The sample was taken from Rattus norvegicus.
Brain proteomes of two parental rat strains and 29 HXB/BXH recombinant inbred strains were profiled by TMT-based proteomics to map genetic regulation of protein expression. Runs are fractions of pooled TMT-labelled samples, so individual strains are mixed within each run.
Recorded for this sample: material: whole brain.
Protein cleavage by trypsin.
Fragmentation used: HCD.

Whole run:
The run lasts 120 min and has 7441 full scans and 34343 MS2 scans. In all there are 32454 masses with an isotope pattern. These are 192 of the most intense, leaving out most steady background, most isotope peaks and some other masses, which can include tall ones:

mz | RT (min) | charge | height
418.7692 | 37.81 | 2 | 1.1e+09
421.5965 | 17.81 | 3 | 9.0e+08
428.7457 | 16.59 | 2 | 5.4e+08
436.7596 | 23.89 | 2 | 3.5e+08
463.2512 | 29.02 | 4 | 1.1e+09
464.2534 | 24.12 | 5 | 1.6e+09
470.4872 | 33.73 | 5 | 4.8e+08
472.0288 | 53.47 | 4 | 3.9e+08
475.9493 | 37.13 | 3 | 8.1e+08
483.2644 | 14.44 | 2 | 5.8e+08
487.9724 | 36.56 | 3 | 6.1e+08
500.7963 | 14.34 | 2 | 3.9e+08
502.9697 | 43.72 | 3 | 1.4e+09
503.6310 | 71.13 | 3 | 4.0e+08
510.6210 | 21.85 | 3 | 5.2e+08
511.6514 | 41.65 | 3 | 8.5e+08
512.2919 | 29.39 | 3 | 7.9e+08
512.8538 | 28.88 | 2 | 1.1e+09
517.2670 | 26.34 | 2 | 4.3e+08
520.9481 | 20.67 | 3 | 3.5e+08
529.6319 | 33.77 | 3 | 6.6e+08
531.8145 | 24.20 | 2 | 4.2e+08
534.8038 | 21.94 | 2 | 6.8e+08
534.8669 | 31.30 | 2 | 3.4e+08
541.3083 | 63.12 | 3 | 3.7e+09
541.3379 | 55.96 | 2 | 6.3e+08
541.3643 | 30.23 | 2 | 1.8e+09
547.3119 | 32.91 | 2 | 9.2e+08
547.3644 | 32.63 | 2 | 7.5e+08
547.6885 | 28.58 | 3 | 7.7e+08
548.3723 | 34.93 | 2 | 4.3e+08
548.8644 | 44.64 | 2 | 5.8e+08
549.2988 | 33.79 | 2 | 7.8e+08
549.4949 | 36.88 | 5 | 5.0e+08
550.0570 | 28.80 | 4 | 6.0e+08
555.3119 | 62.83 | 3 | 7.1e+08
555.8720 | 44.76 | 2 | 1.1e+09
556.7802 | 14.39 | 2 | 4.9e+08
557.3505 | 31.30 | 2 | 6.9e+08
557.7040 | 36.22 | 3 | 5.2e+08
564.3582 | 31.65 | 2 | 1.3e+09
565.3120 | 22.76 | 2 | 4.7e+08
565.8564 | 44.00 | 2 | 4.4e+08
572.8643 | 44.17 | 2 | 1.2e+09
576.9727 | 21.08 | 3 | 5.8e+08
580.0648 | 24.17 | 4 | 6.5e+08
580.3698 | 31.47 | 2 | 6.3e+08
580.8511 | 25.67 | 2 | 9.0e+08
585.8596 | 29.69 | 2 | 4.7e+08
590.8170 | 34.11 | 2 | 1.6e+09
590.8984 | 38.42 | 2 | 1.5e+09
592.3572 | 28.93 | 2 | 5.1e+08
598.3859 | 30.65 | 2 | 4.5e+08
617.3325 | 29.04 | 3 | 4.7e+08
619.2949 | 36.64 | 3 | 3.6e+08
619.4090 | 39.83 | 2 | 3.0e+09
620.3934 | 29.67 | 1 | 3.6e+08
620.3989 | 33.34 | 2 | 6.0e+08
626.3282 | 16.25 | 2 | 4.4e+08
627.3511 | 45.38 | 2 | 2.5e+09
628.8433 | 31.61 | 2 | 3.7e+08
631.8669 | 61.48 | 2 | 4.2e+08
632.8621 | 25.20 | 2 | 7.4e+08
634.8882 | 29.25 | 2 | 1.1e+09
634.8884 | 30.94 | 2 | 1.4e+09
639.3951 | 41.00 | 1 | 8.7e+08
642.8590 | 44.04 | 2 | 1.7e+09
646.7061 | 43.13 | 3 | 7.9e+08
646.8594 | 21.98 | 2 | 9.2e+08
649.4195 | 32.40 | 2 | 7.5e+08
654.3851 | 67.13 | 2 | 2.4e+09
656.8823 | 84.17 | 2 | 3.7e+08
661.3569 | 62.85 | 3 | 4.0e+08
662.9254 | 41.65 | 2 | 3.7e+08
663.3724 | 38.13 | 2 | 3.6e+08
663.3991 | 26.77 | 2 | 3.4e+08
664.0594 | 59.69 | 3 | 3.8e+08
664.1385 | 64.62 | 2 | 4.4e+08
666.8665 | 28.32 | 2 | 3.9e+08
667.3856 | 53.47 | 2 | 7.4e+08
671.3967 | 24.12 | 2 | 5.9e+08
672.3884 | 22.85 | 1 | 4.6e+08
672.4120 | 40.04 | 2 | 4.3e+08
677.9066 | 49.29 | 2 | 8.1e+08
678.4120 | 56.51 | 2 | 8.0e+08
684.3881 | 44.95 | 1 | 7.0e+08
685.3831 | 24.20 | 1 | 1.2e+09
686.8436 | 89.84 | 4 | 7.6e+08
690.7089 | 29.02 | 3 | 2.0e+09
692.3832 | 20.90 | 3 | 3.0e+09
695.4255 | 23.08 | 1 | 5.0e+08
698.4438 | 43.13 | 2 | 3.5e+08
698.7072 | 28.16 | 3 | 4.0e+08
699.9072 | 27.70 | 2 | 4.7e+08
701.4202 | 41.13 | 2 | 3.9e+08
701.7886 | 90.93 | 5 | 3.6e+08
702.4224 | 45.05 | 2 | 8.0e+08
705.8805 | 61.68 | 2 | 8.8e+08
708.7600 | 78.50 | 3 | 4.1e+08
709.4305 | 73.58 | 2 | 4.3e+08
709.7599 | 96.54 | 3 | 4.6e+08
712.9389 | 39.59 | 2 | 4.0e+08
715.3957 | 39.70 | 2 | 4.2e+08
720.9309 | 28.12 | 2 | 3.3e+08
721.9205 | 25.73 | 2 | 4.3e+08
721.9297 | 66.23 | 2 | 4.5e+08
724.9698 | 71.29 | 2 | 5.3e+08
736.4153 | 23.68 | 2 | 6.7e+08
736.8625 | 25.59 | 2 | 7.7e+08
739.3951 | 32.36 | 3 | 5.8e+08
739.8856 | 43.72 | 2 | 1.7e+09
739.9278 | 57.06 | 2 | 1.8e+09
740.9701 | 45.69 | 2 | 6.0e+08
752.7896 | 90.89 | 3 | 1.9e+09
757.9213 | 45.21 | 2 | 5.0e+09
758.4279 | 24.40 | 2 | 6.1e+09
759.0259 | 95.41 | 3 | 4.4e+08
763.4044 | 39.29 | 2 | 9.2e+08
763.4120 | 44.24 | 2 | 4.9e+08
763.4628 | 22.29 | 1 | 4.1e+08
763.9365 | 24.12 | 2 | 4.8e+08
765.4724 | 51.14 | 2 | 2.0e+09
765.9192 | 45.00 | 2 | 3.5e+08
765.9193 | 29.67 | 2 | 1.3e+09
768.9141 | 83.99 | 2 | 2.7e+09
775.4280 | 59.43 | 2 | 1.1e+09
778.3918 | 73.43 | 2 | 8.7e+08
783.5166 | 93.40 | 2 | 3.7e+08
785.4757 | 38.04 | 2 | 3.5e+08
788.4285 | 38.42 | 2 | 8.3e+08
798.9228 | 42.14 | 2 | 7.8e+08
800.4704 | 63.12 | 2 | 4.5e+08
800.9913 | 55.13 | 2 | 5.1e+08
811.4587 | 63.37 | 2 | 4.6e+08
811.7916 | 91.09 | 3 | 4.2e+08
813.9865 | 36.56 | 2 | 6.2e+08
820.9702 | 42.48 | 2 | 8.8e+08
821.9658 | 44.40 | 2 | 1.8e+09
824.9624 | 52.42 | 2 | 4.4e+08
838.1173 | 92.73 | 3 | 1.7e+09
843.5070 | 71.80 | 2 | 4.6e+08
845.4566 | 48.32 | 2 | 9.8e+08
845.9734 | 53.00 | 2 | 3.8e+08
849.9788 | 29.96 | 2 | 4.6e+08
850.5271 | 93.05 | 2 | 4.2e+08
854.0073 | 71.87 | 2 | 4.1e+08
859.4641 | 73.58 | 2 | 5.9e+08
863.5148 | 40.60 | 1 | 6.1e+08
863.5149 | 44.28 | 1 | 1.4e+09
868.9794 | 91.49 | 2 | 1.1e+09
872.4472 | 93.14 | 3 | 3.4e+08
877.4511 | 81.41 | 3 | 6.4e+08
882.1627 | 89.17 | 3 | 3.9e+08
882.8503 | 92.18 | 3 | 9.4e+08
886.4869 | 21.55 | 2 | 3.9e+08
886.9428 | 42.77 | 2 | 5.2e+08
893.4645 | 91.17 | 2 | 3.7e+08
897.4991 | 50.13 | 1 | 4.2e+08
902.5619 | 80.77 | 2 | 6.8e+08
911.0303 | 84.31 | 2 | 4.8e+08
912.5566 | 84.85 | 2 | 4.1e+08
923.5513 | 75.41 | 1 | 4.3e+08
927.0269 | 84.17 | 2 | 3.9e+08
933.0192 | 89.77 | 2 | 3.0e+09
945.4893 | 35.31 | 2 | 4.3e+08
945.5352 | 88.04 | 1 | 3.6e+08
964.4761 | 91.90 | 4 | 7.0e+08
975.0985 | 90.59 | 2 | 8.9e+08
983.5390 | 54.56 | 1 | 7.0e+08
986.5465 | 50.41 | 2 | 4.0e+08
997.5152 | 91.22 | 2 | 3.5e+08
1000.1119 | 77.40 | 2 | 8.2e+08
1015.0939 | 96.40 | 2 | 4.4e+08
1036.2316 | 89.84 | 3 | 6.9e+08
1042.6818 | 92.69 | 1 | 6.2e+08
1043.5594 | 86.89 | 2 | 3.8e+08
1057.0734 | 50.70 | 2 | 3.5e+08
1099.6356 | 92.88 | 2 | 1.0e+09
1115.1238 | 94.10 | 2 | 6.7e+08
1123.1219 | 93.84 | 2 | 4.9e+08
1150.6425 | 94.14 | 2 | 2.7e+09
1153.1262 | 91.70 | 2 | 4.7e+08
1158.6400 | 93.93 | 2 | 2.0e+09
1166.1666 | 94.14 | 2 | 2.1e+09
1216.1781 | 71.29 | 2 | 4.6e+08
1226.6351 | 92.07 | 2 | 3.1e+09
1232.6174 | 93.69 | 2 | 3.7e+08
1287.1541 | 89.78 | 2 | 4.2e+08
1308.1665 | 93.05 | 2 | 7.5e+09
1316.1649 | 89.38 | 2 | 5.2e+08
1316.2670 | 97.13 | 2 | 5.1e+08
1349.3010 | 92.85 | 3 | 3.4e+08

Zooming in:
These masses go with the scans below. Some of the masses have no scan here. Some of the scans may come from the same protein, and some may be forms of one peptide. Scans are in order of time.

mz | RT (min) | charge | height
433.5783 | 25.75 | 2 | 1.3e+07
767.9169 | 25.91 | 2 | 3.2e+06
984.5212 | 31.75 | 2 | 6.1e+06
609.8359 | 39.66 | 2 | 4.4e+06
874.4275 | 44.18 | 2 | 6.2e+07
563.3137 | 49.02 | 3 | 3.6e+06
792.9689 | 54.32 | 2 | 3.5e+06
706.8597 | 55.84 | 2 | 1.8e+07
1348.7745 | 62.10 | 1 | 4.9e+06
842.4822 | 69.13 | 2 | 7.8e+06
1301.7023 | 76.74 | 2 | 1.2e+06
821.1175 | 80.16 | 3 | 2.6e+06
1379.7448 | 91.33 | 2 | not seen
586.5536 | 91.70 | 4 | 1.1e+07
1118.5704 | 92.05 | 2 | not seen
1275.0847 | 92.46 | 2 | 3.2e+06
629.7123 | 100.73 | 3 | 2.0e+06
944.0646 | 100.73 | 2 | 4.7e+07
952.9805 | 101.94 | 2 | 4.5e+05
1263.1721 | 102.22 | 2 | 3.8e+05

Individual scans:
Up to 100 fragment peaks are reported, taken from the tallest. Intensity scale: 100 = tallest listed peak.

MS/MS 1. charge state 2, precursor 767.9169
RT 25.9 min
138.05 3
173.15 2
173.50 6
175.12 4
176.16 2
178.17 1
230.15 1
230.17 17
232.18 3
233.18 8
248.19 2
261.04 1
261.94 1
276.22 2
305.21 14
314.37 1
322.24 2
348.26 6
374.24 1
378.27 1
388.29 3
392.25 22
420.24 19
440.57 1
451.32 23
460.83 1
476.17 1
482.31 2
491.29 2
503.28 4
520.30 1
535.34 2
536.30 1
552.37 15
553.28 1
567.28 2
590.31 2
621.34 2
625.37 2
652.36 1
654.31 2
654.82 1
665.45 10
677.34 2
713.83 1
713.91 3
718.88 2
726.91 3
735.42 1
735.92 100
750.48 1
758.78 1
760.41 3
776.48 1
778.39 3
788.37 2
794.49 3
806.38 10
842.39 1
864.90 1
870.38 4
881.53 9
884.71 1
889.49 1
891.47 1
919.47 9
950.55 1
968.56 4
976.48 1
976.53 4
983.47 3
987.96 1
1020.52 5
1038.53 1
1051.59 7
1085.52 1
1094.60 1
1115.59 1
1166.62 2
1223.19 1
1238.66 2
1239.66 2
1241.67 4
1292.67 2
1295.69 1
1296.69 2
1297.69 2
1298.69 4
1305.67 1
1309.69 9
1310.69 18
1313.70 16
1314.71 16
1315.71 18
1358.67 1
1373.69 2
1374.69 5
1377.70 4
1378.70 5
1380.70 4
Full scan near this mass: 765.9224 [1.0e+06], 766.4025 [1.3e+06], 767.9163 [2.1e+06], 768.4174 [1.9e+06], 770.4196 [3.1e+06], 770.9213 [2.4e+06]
Peptide: (tmtpro)-DM(ox)SSELTK(tmtpro)
Est. probability: 99%
Protein: Engulfment and cell motility 2 (Elmo2, A0A8I6G6K9)
Identified fragments: 451.32 y_1; 552.37 y_2; 665.45 y_3; 794.49 y_4; 881.53 y_5; 968.56 y_6; 1115.59 y_7; 420.24 b_1; 567.28 b_2; 654.31 b_3; 870.38 b_5; 983.47 b_6; 535.34 y_2-17; 776.48 y_4-18; 950.55 y_6-18; 1051.59 y_7-64; 503.28 b_2-64; 590.31 b_3-64; 677.34 b_4-64; 806.38 b_5-64; 919.47 b_6-64; 1020.52 b_7-64; 392.25 a_1; 842.39 a_5; 735.92 precursor-64^2; 305.21 cleaved tag

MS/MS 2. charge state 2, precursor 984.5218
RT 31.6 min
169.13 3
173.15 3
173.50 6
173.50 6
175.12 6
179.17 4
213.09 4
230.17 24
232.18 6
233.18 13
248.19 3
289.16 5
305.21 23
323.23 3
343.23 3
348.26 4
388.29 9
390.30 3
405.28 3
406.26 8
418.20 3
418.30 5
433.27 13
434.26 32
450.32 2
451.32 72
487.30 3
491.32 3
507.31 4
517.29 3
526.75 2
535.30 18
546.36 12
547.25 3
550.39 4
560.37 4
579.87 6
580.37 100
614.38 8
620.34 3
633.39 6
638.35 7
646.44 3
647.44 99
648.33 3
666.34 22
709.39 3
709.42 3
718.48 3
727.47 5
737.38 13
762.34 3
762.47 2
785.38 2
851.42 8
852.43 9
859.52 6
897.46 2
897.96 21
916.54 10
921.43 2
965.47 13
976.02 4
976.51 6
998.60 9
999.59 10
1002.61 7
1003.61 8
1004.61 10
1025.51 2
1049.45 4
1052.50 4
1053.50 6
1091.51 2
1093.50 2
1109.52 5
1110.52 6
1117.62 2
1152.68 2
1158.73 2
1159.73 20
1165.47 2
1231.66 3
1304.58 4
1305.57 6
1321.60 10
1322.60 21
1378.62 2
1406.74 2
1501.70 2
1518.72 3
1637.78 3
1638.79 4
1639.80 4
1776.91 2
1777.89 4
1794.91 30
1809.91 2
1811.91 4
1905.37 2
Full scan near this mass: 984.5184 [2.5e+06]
Peptide: (tmtpro)-ETMANNSGPDPVK(tmtpro)
Est. probability: 99%
Protein: MAP7 domain-containing protein 1 (Map7d1, A0A8I5ZM56)
Identified fragments: 451.32 y_1; 550.39 y_2; 647.44 y_3; 762.47 y_4; 859.52 y_5; 916.54 y_6; 1117.62 y_8; 1231.66 y_9; 434.26 b_1; 535.30 b_2; 666.34 b_3; 737.38 b_4; 851.42 b_5; 965.47 b_6; 1052.50 b_7; 1109.52 b_8; 1321.60 b_10; 517.29 b_2-18; 648.33 b_3-18; 1091.51 b_8-18; 1304.58 b_10-17; 406.26 a_1; 507.31 a_2; 638.35 a_3; 709.39 a_4; 976.02 precursor-17^2; 305.21 cleaved tag; 852.43 b_5 iso1; 976.51 precursor-17^2 iso1; 1110.52 b_8 iso1

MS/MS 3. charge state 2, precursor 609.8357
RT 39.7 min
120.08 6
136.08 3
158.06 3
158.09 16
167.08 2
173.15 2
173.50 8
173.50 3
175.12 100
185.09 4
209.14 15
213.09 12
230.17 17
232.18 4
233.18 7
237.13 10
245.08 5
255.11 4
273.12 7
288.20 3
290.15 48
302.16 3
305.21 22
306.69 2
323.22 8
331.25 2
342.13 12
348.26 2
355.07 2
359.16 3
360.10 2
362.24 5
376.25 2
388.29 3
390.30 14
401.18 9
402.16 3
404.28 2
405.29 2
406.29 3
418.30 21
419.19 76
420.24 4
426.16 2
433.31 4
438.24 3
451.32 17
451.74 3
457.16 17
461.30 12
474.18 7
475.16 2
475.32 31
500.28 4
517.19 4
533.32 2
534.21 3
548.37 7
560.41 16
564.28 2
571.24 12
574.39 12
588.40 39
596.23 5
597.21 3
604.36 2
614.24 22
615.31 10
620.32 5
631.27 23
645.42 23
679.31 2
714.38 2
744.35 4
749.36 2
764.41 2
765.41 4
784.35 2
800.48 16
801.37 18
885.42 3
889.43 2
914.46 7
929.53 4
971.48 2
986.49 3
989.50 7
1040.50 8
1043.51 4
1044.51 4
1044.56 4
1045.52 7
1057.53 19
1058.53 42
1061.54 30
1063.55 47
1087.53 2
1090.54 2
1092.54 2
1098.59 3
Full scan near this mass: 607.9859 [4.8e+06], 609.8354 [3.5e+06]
Peptide: (tmtpro)-LGLPDEDR
Est. probability: 99%
Protein: Chloride channel CLIC-like protein 1 (Clcc1, Q9WU61)
Identified fragments: 175.12 y_1; 290.15 y_2; 419.19 y_3; 534.21 y_4; 631.27 y_5; 744.35 y_6; 801.37 y_7; 418.30 b_1; 475.32 b_2; 588.40 b_3; 800.48 b_5; 929.53 b_6; 1044.56 b_7; 158.09 y_1-17; 273.12 y_2-17; 401.18 y_3-18; 402.16 y_3-17; 517.19 y_4-17; 614.24 y_5-17; 784.35 y_7-17; 390.30 a_1; 560.41 a_3; 185.09 internal PD-28; 213.09 internal PD; 245.08 internal DE; 342.13 internal PDE; 360.10 internal DED; 457.16 internal PDED; 305.21 cleaved tag

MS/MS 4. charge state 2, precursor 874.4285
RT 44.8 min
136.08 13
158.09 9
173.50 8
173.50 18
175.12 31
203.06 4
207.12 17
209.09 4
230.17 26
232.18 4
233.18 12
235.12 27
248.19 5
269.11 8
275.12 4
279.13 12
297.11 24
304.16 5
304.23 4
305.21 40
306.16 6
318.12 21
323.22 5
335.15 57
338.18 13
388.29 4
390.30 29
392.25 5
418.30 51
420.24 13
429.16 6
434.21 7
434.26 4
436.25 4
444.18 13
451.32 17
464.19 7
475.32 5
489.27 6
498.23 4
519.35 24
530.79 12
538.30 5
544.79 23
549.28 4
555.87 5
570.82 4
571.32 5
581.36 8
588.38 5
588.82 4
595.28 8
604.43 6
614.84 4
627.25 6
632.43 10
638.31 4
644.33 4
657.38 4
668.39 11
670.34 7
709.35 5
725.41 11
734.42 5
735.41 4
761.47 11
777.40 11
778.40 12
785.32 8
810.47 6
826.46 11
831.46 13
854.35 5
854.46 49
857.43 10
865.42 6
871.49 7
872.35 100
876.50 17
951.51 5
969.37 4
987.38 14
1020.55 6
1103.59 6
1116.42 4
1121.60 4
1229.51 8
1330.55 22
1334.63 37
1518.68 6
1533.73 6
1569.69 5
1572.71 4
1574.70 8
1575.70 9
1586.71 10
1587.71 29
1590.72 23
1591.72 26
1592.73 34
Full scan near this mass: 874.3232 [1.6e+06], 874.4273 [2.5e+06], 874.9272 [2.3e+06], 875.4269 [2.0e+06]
Peptide: (tmtpro)-LTLEDSGTYEC(cam)R
Est. probability: 99%
Protein: Neuroplastin (Nptn, P97546)
Identified fragments: 175.12 y_1; 335.15 y_2; 464.19 y_3; 627.25 y_4; 785.32 y_6; 872.35 y_7; 987.38 y_8; 1116.42 y_9; 1229.51 y_10; 1330.55 y_11; 418.30 b_1; 519.35 b_2; 632.43 b_3; 761.47 b_4; 876.50 b_5; 1020.55 b_7; 1121.60 b_8; 158.09 y_1-17; 318.12 y_2-17; 854.35 y_7-18; 969.37 y_8-18; 1103.59 b_8-18; 390.30 a_1; 604.43 a_3; 865.42 precursor-18^2; 136.08 imm Y; 305.21 cleaved tag

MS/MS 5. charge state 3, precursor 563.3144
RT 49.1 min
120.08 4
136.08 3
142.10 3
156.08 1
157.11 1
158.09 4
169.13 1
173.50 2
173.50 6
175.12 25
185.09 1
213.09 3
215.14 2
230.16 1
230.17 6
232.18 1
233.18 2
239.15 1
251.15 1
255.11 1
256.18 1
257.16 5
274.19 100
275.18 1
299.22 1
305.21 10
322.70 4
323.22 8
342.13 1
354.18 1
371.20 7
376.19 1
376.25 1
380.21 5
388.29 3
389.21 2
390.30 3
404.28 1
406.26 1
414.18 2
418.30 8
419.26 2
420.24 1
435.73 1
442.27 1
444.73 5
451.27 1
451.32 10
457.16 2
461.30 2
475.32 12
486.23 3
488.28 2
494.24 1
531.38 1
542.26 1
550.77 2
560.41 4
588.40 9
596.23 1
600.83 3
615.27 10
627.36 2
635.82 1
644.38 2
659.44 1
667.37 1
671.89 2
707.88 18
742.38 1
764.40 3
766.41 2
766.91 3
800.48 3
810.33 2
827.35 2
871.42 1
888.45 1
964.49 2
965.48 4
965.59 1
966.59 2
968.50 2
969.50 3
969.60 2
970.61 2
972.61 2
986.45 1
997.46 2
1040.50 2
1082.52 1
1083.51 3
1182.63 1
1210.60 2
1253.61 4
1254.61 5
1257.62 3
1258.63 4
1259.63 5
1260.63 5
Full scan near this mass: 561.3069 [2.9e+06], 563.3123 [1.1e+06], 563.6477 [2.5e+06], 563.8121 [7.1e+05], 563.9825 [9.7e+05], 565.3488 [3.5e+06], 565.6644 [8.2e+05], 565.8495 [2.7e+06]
Against scan 3, this peptide measures about 469.26 Da heavier. The peaks in common include that scan's b_1, b_2, b_3, b_5 and y_1. Shifted by that mass: scan 3's y_3 to 888.45 (y_7 here).
Peptide: (tmtpro)-LGLPDEDRVDVR
Est. probability: 99%
Protein: Chloride channel CLIC-like protein 1 (Clcc1, Q9WU61)
Identified fragments: 175.12 y_1; 274.19 y_2; 389.21 y_3; 488.28 y_4; 644.38 y_5; 322.70 y_5^2; 380.21 y_6^2; 888.45 y_7; 444.73 y_7^2; 550.77 y_9^2; 635.82 y_11^2; 418.30 b_1; 475.32 b_2; 588.40 b_3; 800.48 b_5; 600.83 b_8^2; 707.88 b_10^2; 157.11 y_1-18; 158.09 y_1-17; 256.18 y_2-18; 257.16 y_2-17; 371.20 y_3-18; 627.36 y_5-17; 742.38 y_6-17; 871.42 y_7-17; 435.73 y_7-18^2; 986.45 y_8-17; 1082.52 y_9-18; 1083.51 y_9-17; 542.26 y_9-17^2; 1253.61 y_11-17; 390.30 a_1; 560.41 a_3; 185.09 internal PD-28; 213.09 internal PD; 342.13 internal PDE; 457.16 internal PDED; 486.23 internal DRVD; 305.21 cleaved tag; 1254.61 y_11-17 iso1

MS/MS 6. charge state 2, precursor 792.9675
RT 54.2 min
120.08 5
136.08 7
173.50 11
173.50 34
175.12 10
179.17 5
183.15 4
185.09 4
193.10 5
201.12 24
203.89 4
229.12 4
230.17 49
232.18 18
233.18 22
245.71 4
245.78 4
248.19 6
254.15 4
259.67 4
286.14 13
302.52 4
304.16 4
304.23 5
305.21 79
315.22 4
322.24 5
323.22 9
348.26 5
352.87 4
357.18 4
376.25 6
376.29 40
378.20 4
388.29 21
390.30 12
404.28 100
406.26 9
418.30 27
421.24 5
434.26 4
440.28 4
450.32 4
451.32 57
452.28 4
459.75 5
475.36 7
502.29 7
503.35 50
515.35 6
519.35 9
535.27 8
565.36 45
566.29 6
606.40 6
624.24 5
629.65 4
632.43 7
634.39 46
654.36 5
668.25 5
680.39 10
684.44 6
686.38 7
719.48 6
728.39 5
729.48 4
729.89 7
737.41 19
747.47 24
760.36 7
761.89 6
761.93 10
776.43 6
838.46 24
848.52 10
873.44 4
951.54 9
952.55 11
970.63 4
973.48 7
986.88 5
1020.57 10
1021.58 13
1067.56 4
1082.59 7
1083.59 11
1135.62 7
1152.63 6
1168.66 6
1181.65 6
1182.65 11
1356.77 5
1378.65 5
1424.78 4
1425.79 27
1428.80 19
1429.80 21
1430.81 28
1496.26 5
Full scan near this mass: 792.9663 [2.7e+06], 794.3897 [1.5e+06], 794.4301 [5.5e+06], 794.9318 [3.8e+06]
Peptide: (tmtpro)-VVMITGDNK(tmtpro)
Est. probability: 99%
Protein: Sarcoplasmic/endoplasmic reticulum calcium ATPase 3 (Atp2a3, P18596)
Identified fragments: 451.32 y_1; 565.36 y_2; 680.39 y_3; 737.41 y_4; 838.46 y_5; 951.54 y_6; 1082.59 y_7; 1181.65 y_8; 404.28 b_1; 503.35 b_2; 634.39 b_3; 747.47 b_4; 848.52 b_5; 1020.57 b_7; 376.29 a_1; 475.36 a_2; 606.40 a_3; 719.48 a_4; 305.21 cleaved tag

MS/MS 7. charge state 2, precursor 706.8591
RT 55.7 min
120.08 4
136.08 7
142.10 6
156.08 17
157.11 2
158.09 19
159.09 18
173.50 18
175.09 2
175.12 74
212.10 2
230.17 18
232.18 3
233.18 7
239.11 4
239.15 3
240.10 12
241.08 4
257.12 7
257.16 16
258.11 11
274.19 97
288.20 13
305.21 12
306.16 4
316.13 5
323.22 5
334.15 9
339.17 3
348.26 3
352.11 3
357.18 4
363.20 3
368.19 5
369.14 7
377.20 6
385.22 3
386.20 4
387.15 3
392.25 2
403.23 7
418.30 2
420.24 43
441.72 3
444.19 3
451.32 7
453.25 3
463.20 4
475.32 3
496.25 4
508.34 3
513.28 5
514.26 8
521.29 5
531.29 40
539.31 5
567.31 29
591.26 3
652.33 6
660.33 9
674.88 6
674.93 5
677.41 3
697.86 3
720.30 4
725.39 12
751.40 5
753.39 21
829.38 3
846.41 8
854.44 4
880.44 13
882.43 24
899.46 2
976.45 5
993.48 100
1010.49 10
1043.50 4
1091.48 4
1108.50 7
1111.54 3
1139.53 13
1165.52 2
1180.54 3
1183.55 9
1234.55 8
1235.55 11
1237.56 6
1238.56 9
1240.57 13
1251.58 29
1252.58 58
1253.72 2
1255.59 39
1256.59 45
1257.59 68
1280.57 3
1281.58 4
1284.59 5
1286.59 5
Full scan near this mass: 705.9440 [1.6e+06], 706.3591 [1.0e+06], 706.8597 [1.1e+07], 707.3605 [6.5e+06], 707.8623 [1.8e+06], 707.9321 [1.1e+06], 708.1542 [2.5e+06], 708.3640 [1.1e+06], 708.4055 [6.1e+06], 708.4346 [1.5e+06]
Peptide: (tmtpro)-DFWEQEVR
Est. probability: 99%
Protein: Phosphoenolpyruvate carboxykinase [GTP], mitochondrial (Pck2, F1LQJ7)
Identified fragments: 175.12 y_1; 274.19 y_2; 403.23 y_3; 531.29 y_4; 660.33 y_5; 846.41 y_6; 993.48 y_7; 420.24 b_1; 567.31 b_2; 753.39 b_3; 882.43 b_4; 1010.49 b_5; 1139.53 b_6; 157.11 y_1-18; 158.09 y_1-17; 257.16 y_2-17; 385.22 y_3-18; 386.20 y_3-17; 513.28 y_4-18; 514.26 y_4-17; 829.38 y_6-17; 976.45 y_7-17; 392.25 a_1; 539.31 a_2; 725.39 a_3; 854.44 a_4; 1111.54 a_6; 697.86 precursor-18^2; 240.10 internal EQ-18; 258.11 internal EQ; 306.16 internal FW-28; 316.13 internal WE; 334.15 internal FW; 339.17 internal QEV-18; 357.18 internal QEV; 369.14 internal EQE-18; 387.15 internal EQE; 444.19 internal WEQ; 463.20 internal FWE; 591.26 internal FWEQ; 120.08 imm F; 159.09 imm W; 305.21 cleaved tag

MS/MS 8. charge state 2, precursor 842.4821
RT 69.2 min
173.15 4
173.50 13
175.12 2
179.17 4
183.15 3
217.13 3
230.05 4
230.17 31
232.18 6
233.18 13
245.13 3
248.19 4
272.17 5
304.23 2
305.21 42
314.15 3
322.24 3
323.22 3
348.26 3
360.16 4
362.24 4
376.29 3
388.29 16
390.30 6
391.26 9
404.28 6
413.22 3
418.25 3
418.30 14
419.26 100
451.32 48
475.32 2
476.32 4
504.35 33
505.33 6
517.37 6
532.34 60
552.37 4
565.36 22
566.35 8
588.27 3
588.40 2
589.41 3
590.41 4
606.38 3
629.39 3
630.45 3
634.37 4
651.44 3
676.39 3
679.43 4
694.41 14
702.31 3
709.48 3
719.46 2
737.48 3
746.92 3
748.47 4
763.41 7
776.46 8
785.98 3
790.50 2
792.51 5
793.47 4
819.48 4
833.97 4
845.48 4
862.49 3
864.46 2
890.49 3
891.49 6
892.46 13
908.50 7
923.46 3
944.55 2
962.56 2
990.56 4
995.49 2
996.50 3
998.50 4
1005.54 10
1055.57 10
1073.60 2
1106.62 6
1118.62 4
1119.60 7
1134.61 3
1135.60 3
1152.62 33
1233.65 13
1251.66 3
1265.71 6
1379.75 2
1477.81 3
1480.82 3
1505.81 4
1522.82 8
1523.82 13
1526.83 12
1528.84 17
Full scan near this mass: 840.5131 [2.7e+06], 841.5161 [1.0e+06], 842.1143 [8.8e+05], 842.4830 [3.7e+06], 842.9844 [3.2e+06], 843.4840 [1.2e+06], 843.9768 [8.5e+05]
Peptide: (tmtpro)-LSEEELLDK(tmtpro)
Est. probability: 99%
Protein: Interferon-induced protein 35 (Ifi35, F7FJL7)
Identified fragments: 451.32 y_1; 566.35 y_2; 679.43 y_3; 792.51 y_4; 418.30 b_1; 505.33 b_2; 634.37 b_3; 763.41 b_4; 892.46 b_5; 1005.54 b_6; 1118.62 b_7; 1233.65 b_8; 390.30 a_1; 606.38 a_3; 864.46 a_5; 833.97 precursor-17^2; 305.21 cleaved tag

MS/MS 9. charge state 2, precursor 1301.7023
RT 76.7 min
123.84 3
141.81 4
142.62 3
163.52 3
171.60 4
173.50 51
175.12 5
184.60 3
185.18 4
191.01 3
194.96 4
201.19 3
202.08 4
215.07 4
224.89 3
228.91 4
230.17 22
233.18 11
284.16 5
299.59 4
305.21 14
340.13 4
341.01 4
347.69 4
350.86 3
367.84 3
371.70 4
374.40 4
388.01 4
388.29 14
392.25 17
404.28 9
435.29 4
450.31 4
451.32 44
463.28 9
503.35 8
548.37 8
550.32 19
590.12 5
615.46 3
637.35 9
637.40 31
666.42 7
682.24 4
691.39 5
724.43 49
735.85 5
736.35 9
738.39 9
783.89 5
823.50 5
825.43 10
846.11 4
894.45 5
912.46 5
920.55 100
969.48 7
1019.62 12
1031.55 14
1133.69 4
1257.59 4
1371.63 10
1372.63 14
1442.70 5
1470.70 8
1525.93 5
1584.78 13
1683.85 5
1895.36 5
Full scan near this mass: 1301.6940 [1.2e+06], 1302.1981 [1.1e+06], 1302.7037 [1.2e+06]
Peptide: (tmtpro)-SASSTSSGSNSNVLVPVSWK(tmtpro)
Est. probability: 99%
Protein: FRY microtubule binding protein (Fry, A0A096MKB4)
Identified fragments: 451.32 y_1; 637.40 y_2; 724.43 y_3; 823.50 y_4; 920.55 y_5; 1019.62 y_6; 392.25 b_1; 463.28 b_2; 550.32 b_3; 637.35 b_4; 738.39 b_5; 825.43 b_6; 912.46 b_7; 969.48 b_8; 1257.59 b_11; 1371.63 b_12; 1470.70 b_13; 894.45 b_7-18; 435.29 a_2; 1442.70 a_13; 202.08 internal SN; 284.16 internal PVS; 305.21 cleaved tag; 1372.63 b_12 iso1

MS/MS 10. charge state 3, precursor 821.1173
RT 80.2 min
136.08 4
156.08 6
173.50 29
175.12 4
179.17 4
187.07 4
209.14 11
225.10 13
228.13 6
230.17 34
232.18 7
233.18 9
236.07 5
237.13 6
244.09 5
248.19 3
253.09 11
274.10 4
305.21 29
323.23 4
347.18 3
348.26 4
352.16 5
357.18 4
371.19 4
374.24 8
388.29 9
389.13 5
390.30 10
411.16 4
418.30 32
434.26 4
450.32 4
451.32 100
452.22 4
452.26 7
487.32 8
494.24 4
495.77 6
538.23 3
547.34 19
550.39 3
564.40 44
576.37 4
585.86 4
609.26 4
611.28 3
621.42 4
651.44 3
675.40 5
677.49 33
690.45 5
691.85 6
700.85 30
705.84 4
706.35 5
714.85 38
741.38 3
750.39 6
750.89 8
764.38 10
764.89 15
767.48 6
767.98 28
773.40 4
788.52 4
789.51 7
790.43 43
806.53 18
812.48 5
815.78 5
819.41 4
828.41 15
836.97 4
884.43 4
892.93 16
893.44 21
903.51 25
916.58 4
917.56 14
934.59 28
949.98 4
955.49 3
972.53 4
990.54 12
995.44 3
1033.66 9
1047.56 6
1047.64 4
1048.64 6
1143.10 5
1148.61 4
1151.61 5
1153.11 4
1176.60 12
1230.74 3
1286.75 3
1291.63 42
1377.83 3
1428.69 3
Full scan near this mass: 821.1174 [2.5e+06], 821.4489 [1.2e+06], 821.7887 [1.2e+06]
Peptide: (tmtpro)-LEQDLSGEDHVQELLK(tmtpro)
Est. probability: 99%
Protein: Golgin subfamily A member 1 (Golga1, A6JEW1)
Identified fragments: 451.32 y_1; 564.40 y_2; 677.49 y_3; 806.53 y_4; 934.59 y_5; 1033.66 y_6; 585.86 y_7^2; 418.30 b_1; 547.34 b_2; 675.40 b_3; 790.43 b_4; 903.51 b_5; 990.54 b_6; 1047.56 b_7; 1176.60 b_8; 1291.63 b_9; 1428.69 b_10; 714.85 b_10^2; 764.38 b_11^2; 828.41 b_12^2; 892.93 b_13^2; 788.52 y_4-18; 789.51 y_4-17; 916.58 y_5-18; 917.56 y_5-17; 773.40 b_4-17; 972.53 b_6-18; 705.84 b_10-18^2; 819.41 b_12-18^2; 390.30 a_1; 1148.61 a_8; 187.07 internal GE; 209.14 internal HV-28; 225.10 internal DH-28; 228.13 internal VQ; 237.13 internal HV; 244.09 internal QD; 253.09 internal DH; 274.10 internal SGE; 352.16 internal DHV; 357.18 internal QDL; 371.19 internal QEL; 389.13 internal SGED; 494.24 internal HVQE; 305.21 cleaved tag; 706.35 b_10-18^2 iso1; 764.89 b_11^2 iso1; 893.44 b_13^2 iso1

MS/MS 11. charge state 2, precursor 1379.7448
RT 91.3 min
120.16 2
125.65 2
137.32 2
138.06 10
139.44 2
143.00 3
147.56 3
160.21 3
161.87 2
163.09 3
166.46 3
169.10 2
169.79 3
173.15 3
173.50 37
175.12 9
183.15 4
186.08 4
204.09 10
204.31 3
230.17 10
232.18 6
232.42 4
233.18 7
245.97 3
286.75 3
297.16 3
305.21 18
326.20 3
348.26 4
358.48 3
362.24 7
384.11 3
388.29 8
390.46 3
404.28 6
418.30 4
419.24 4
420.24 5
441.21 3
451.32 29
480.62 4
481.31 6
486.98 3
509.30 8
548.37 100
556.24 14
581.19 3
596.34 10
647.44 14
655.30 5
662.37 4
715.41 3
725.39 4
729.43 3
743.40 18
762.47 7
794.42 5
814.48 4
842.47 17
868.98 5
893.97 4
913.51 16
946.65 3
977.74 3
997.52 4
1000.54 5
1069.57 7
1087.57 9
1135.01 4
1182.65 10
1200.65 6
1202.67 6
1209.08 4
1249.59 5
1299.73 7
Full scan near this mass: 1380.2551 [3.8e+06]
Peptide: (tmtpro)-GFSFVASSLVQEPSQQDVPK(tmtpro)
Est. probability: 99%
Protein: Ribosomal protein S6 kinase (Rps6ka2, A0A8I6AWJ2)
Identified fragments: 451.32 y_1; 548.37 y_2; 647.44 y_3; 762.47 y_4; 1202.67 y_8; 362.24 b_1; 509.30 b_2; 596.34 b_3; 743.40 b_4; 842.47 b_5; 913.51 b_6; 1000.54 b_7; 1087.57 b_8; 1200.65 b_9; 1299.73 b_10; 725.39 b_4-18; 1069.57 b_8-18; 1182.65 b_9-18; 481.31 a_2; 715.41 a_4; 814.48 a_5; 441.21 internal PSQQ; 556.24 internal PSQQD; 655.30 internal PSQQDV; 305.21 cleaved tag

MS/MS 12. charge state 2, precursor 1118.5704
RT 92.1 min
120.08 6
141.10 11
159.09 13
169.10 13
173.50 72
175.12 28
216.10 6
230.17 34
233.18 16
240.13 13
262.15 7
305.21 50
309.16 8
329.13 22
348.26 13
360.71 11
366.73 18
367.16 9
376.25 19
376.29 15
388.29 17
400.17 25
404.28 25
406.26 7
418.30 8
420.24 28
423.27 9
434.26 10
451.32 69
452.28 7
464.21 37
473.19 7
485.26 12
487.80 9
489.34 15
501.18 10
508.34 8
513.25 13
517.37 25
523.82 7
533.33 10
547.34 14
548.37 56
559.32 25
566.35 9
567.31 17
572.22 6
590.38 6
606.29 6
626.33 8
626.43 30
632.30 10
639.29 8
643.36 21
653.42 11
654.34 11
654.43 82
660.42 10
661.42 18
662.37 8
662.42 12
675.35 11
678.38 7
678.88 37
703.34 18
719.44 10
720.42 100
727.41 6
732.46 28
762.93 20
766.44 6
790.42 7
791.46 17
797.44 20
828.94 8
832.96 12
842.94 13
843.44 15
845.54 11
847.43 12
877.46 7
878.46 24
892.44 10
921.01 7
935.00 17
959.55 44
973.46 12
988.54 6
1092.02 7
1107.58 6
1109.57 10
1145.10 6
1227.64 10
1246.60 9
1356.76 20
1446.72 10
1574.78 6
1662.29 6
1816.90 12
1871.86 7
Peptide: (tmtpro)-DLEQSLQAAEEQLSQSR
Est. probability: 90%
Protein: Golgin subfamily A member 1 (Golga1, A6JEW1)
Identified fragments: 175.12 y_1; 262.15 y_2; 847.43 y_7; 1246.60 y_11; 1446.72 y_13; 1574.78 y_14; 1816.90 y_16; 420.24 b_1; 533.33 b_2; 662.37 b_3; 790.42 b_4; 877.46 b_5; 1109.57 precursor-18^2; 305.21 cleaved tag

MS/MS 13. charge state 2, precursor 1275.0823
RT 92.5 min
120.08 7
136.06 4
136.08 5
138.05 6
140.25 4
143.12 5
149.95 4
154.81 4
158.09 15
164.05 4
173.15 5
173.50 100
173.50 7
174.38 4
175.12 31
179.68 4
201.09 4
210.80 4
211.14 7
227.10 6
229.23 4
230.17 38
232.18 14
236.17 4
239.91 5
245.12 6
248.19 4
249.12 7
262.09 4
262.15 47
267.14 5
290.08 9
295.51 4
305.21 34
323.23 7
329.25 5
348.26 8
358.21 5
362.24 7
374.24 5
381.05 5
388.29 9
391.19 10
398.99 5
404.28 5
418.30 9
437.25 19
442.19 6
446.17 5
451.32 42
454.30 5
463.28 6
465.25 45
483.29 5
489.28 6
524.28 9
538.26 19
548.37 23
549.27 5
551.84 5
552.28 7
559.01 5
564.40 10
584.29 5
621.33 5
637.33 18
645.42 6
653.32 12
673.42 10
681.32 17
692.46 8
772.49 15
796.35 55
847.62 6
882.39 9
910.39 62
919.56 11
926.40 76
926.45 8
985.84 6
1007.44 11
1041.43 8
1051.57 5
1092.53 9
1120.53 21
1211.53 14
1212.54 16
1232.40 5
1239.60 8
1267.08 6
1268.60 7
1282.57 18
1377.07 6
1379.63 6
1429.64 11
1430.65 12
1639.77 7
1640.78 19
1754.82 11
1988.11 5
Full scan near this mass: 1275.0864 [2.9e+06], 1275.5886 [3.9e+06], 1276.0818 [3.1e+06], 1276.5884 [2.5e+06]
Peptide: (tmtpro)-C(cam)SEDNPLFAGIDC(cam)EVFESR
Est. probability: 99%
Protein: Sarcoplasmic/endoplasmic reticulum calcium ATPase 3 (Atp2a3, P18596)
Identified fragments: 175.12 y_1; 262.15 y_2; 391.19 y_3; 538.26 y_4; 637.33 y_5; 926.40 y_7; 1041.43 y_8; 1211.53 y_10; 1282.57 y_11; 1429.64 y_12; 1639.77 y_14; 465.25 b_1; 552.28 b_2; 681.32 b_3; 796.35 b_4; 910.39 b_5; 1007.44 b_6; 1120.53 b_7; 158.09 y_1-17; 245.12 y_2-17; 437.25 a_1; 524.28 a_2; 653.32 a_3; 882.39 a_5; 1092.53 a_7; 211.14 internal PL; 262.09 internal C(cam)E-28; 290.08 internal C(cam)E; 358.21 internal PLF; 446.17 internal GIDC(cam); 120.08 imm F; 305.21 cleaved tag; 1212.54 y_10 iso1; 1430.65 y_12 iso1

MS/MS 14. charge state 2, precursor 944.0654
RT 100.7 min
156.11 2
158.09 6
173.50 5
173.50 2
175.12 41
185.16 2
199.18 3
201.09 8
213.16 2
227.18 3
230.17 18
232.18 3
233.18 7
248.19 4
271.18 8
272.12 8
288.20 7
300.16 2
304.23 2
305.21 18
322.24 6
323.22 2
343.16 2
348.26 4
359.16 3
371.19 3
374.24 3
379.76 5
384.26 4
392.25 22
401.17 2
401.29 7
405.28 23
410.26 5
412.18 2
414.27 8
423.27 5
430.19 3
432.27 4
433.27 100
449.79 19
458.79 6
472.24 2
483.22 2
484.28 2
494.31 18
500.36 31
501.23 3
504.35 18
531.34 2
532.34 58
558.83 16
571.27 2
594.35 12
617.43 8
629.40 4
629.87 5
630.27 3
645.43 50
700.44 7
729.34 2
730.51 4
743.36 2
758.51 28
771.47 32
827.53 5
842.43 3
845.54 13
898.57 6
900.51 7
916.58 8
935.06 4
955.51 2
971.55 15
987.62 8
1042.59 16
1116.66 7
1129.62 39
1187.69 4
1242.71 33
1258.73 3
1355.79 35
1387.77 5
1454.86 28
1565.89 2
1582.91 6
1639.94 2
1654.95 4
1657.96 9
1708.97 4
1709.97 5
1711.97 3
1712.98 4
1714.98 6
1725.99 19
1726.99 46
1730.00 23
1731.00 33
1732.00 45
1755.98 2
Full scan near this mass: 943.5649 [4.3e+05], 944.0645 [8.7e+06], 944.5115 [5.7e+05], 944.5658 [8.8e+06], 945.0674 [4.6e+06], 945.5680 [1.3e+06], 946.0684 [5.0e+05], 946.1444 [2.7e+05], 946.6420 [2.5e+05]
Peptide: (tmtpro)-QVLLSAAEAAEVILR
Est. probability: 99%
Protein: T-complex protein 1 subunit beta (Cct2, Q5XIM9)
Identified fragments: 175.12 y_1; 288.20 y_2; 401.29 y_3; 500.36 y_4; 629.40 y_5; 700.44 y_6; 771.47 y_7; 900.51 y_8; 971.55 y_9; 1042.59 y_10; 1129.62 y_11; 1242.71 y_12; 1355.79 y_13; 1454.86 y_14; 433.27 b_1; 532.34 b_2; 645.43 b_3; 758.51 b_4; 845.54 b_5; 916.58 b_6; 987.62 b_7; 1116.66 b_8; 1187.69 b_9; 1258.73 b_10; 1387.77 b_11; 158.09 y_1-17; 271.18 y_2-17; 384.26 y_3-17; 827.53 b_5-18; 898.57 b_6-18; 1582.91 b_13-17; 405.28 a_1; 504.35 a_2; 617.43 a_3; 730.51 a_4; 935.06 precursor-18^2; 185.16 internal VL-28; 199.18 internal LL-28; 201.09 internal AE; 213.16 internal VL; 227.18 internal LL; 272.12 internal AAE; 300.16 internal AEV; 343.16 internal AAEA; 359.16 internal SAAE; 371.19 internal AAEV; 401.17 internal EAAE; 305.21 cleaved tag

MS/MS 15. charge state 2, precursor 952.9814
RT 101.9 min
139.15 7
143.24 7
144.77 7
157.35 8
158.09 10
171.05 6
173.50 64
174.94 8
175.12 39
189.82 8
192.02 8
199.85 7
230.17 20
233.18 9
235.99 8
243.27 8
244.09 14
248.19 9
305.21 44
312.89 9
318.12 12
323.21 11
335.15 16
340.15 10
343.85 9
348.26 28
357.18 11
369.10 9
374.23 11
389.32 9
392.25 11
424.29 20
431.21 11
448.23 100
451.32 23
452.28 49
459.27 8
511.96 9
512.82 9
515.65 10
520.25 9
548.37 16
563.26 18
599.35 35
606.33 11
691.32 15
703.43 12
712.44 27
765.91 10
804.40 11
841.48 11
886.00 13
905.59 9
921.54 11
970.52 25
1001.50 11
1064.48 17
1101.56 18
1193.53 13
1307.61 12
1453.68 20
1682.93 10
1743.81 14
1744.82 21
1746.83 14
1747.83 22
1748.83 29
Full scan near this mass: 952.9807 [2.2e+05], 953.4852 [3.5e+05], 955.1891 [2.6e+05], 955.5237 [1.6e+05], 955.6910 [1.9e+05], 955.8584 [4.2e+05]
Peptide: (tmtpro)-FFIEEMIQDLC(cam)R
Est. probability: 99%
Protein: UDP-glucose 4-epimerase (Gale, P18645)
Identified fragments: 175.12 y_1; 335.15 y_2; 448.23 y_3; 563.26 y_4; 691.32 y_5; 804.40 y_6; 1064.48 y_8; 1193.53 y_9; 1453.68 y_11; 452.28 b_1; 599.35 b_2; 712.44 b_3; 841.48 b_4; 970.52 b_5; 1101.56 b_6; 158.09 y_1-17; 318.12 y_2-17; 431.21 y_3-17; 424.29 a_1; 244.09 internal QD; 357.18 internal IQD; 305.21 cleaved tag

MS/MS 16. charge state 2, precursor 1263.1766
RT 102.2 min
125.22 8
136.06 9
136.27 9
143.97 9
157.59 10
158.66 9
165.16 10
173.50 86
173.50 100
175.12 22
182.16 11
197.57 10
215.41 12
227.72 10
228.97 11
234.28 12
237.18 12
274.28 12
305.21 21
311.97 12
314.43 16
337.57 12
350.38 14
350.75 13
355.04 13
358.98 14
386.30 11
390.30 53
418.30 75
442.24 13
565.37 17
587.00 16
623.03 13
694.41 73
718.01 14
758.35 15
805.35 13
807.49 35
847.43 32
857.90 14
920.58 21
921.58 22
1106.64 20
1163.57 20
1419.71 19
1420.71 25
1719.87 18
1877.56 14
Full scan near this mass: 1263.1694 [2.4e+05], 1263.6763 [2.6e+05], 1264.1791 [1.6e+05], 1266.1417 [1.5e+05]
Peptide: (tmtpro)-IFELLADASVISDSTNGALER
Est. probability: 90%
Protein: FRY microtubule binding protein (Fry, A0A096MKB4)
Identified fragments: 175.12 y_1; 847.43 y_8; 1419.71 y_14; 418.30 b_1; 565.37 b_2; 694.41 b_3; 807.49 b_4; 920.58 b_5; 1106.64 b_7; 390.30 a_1; 305.21 cleaved tag; 921.58 b_5 iso1; 1420.71 y_14 iso1

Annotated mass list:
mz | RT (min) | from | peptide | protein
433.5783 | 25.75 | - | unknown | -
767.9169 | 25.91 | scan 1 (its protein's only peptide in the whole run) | (tmtpro)-DM(ox)SSELTK(tmtpro) | Elmo2 (rests on one peptide)
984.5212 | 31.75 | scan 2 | (tmtpro)-ETMANNSGPDPVK(tmtpro) | Map7d1
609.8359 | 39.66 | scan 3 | (tmtpro)-LGLPDEDR | Clcc1
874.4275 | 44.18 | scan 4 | (tmtpro)-LTLEDSGTYEC(cam)R | Nptn
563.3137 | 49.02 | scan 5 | (tmtpro)-LGLPDEDRVDVR | Clcc1
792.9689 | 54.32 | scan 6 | (tmtpro)-VVMITGDNK(tmtpro) | Atp2a3
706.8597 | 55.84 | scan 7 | (tmtpro)-DFWEQEVR | Pck2
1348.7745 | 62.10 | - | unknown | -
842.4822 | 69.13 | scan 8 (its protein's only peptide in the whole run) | (tmtpro)-LSEEELLDK(tmtpro) | Ifi35 (rests on one peptide)
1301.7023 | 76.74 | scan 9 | (tmtpro)-SASSTSSGSNSNVLVPVSWK(tmtpro) | Fry
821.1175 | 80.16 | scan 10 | (tmtpro)-LEQDLSGEDHVQELLK(tmtpro) | Golga1
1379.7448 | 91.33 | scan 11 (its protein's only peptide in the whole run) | (tmtpro)-GFSFVASSLVQEPSQQDVPK(tmtpro) | Rps6ka2 (rests on one peptide)
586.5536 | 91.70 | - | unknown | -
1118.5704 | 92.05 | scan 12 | (tmtpro)-DLEQSLQAAEEQLSQSR | Golga1
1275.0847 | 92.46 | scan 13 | (tmtpro)-C(cam)SEDNPLFAGIDC(cam)EVFESR | Atp2a3
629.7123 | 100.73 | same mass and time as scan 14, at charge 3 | (tmtpro)-QVLLSAAEAAEVILR | Cct2
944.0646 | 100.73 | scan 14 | (tmtpro)-QVLLSAAEAAEVILR | Cct2
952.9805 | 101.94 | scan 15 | (tmtpro)-FFIEEMIQDLC(cam)R | Gale
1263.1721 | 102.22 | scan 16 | (tmtpro)-IFELLADASVISDSTNGALER | Fry

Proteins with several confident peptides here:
- Scans 3 and 5: 2 peptides of Chloride channel CLIC-like protein 1 (Clcc1, Q9WU61). These scans cover residues 111-122 of its 541 residues.
- Scans 6 and 13: 2 peptides of Sarcoplasmic/endoplasmic reticulum calcium ATPase 3 (Atp2a3, P18596). These scans cover residues 621-629 and 876-894 of its 999 residues.
- Scans 9 and 16: 2 peptides of FRY microtubule binding protein (Fry, A0A096MKB4). These scans cover residues 1080-1100 and 2409-2428 of its 3056 residues.
- Scans 10 and 12: 2 peptides of Golgin subfamily A member 1 (Golga1, A6JEW1). These scans cover residues 307-322 and 358-374 of its 758 residues.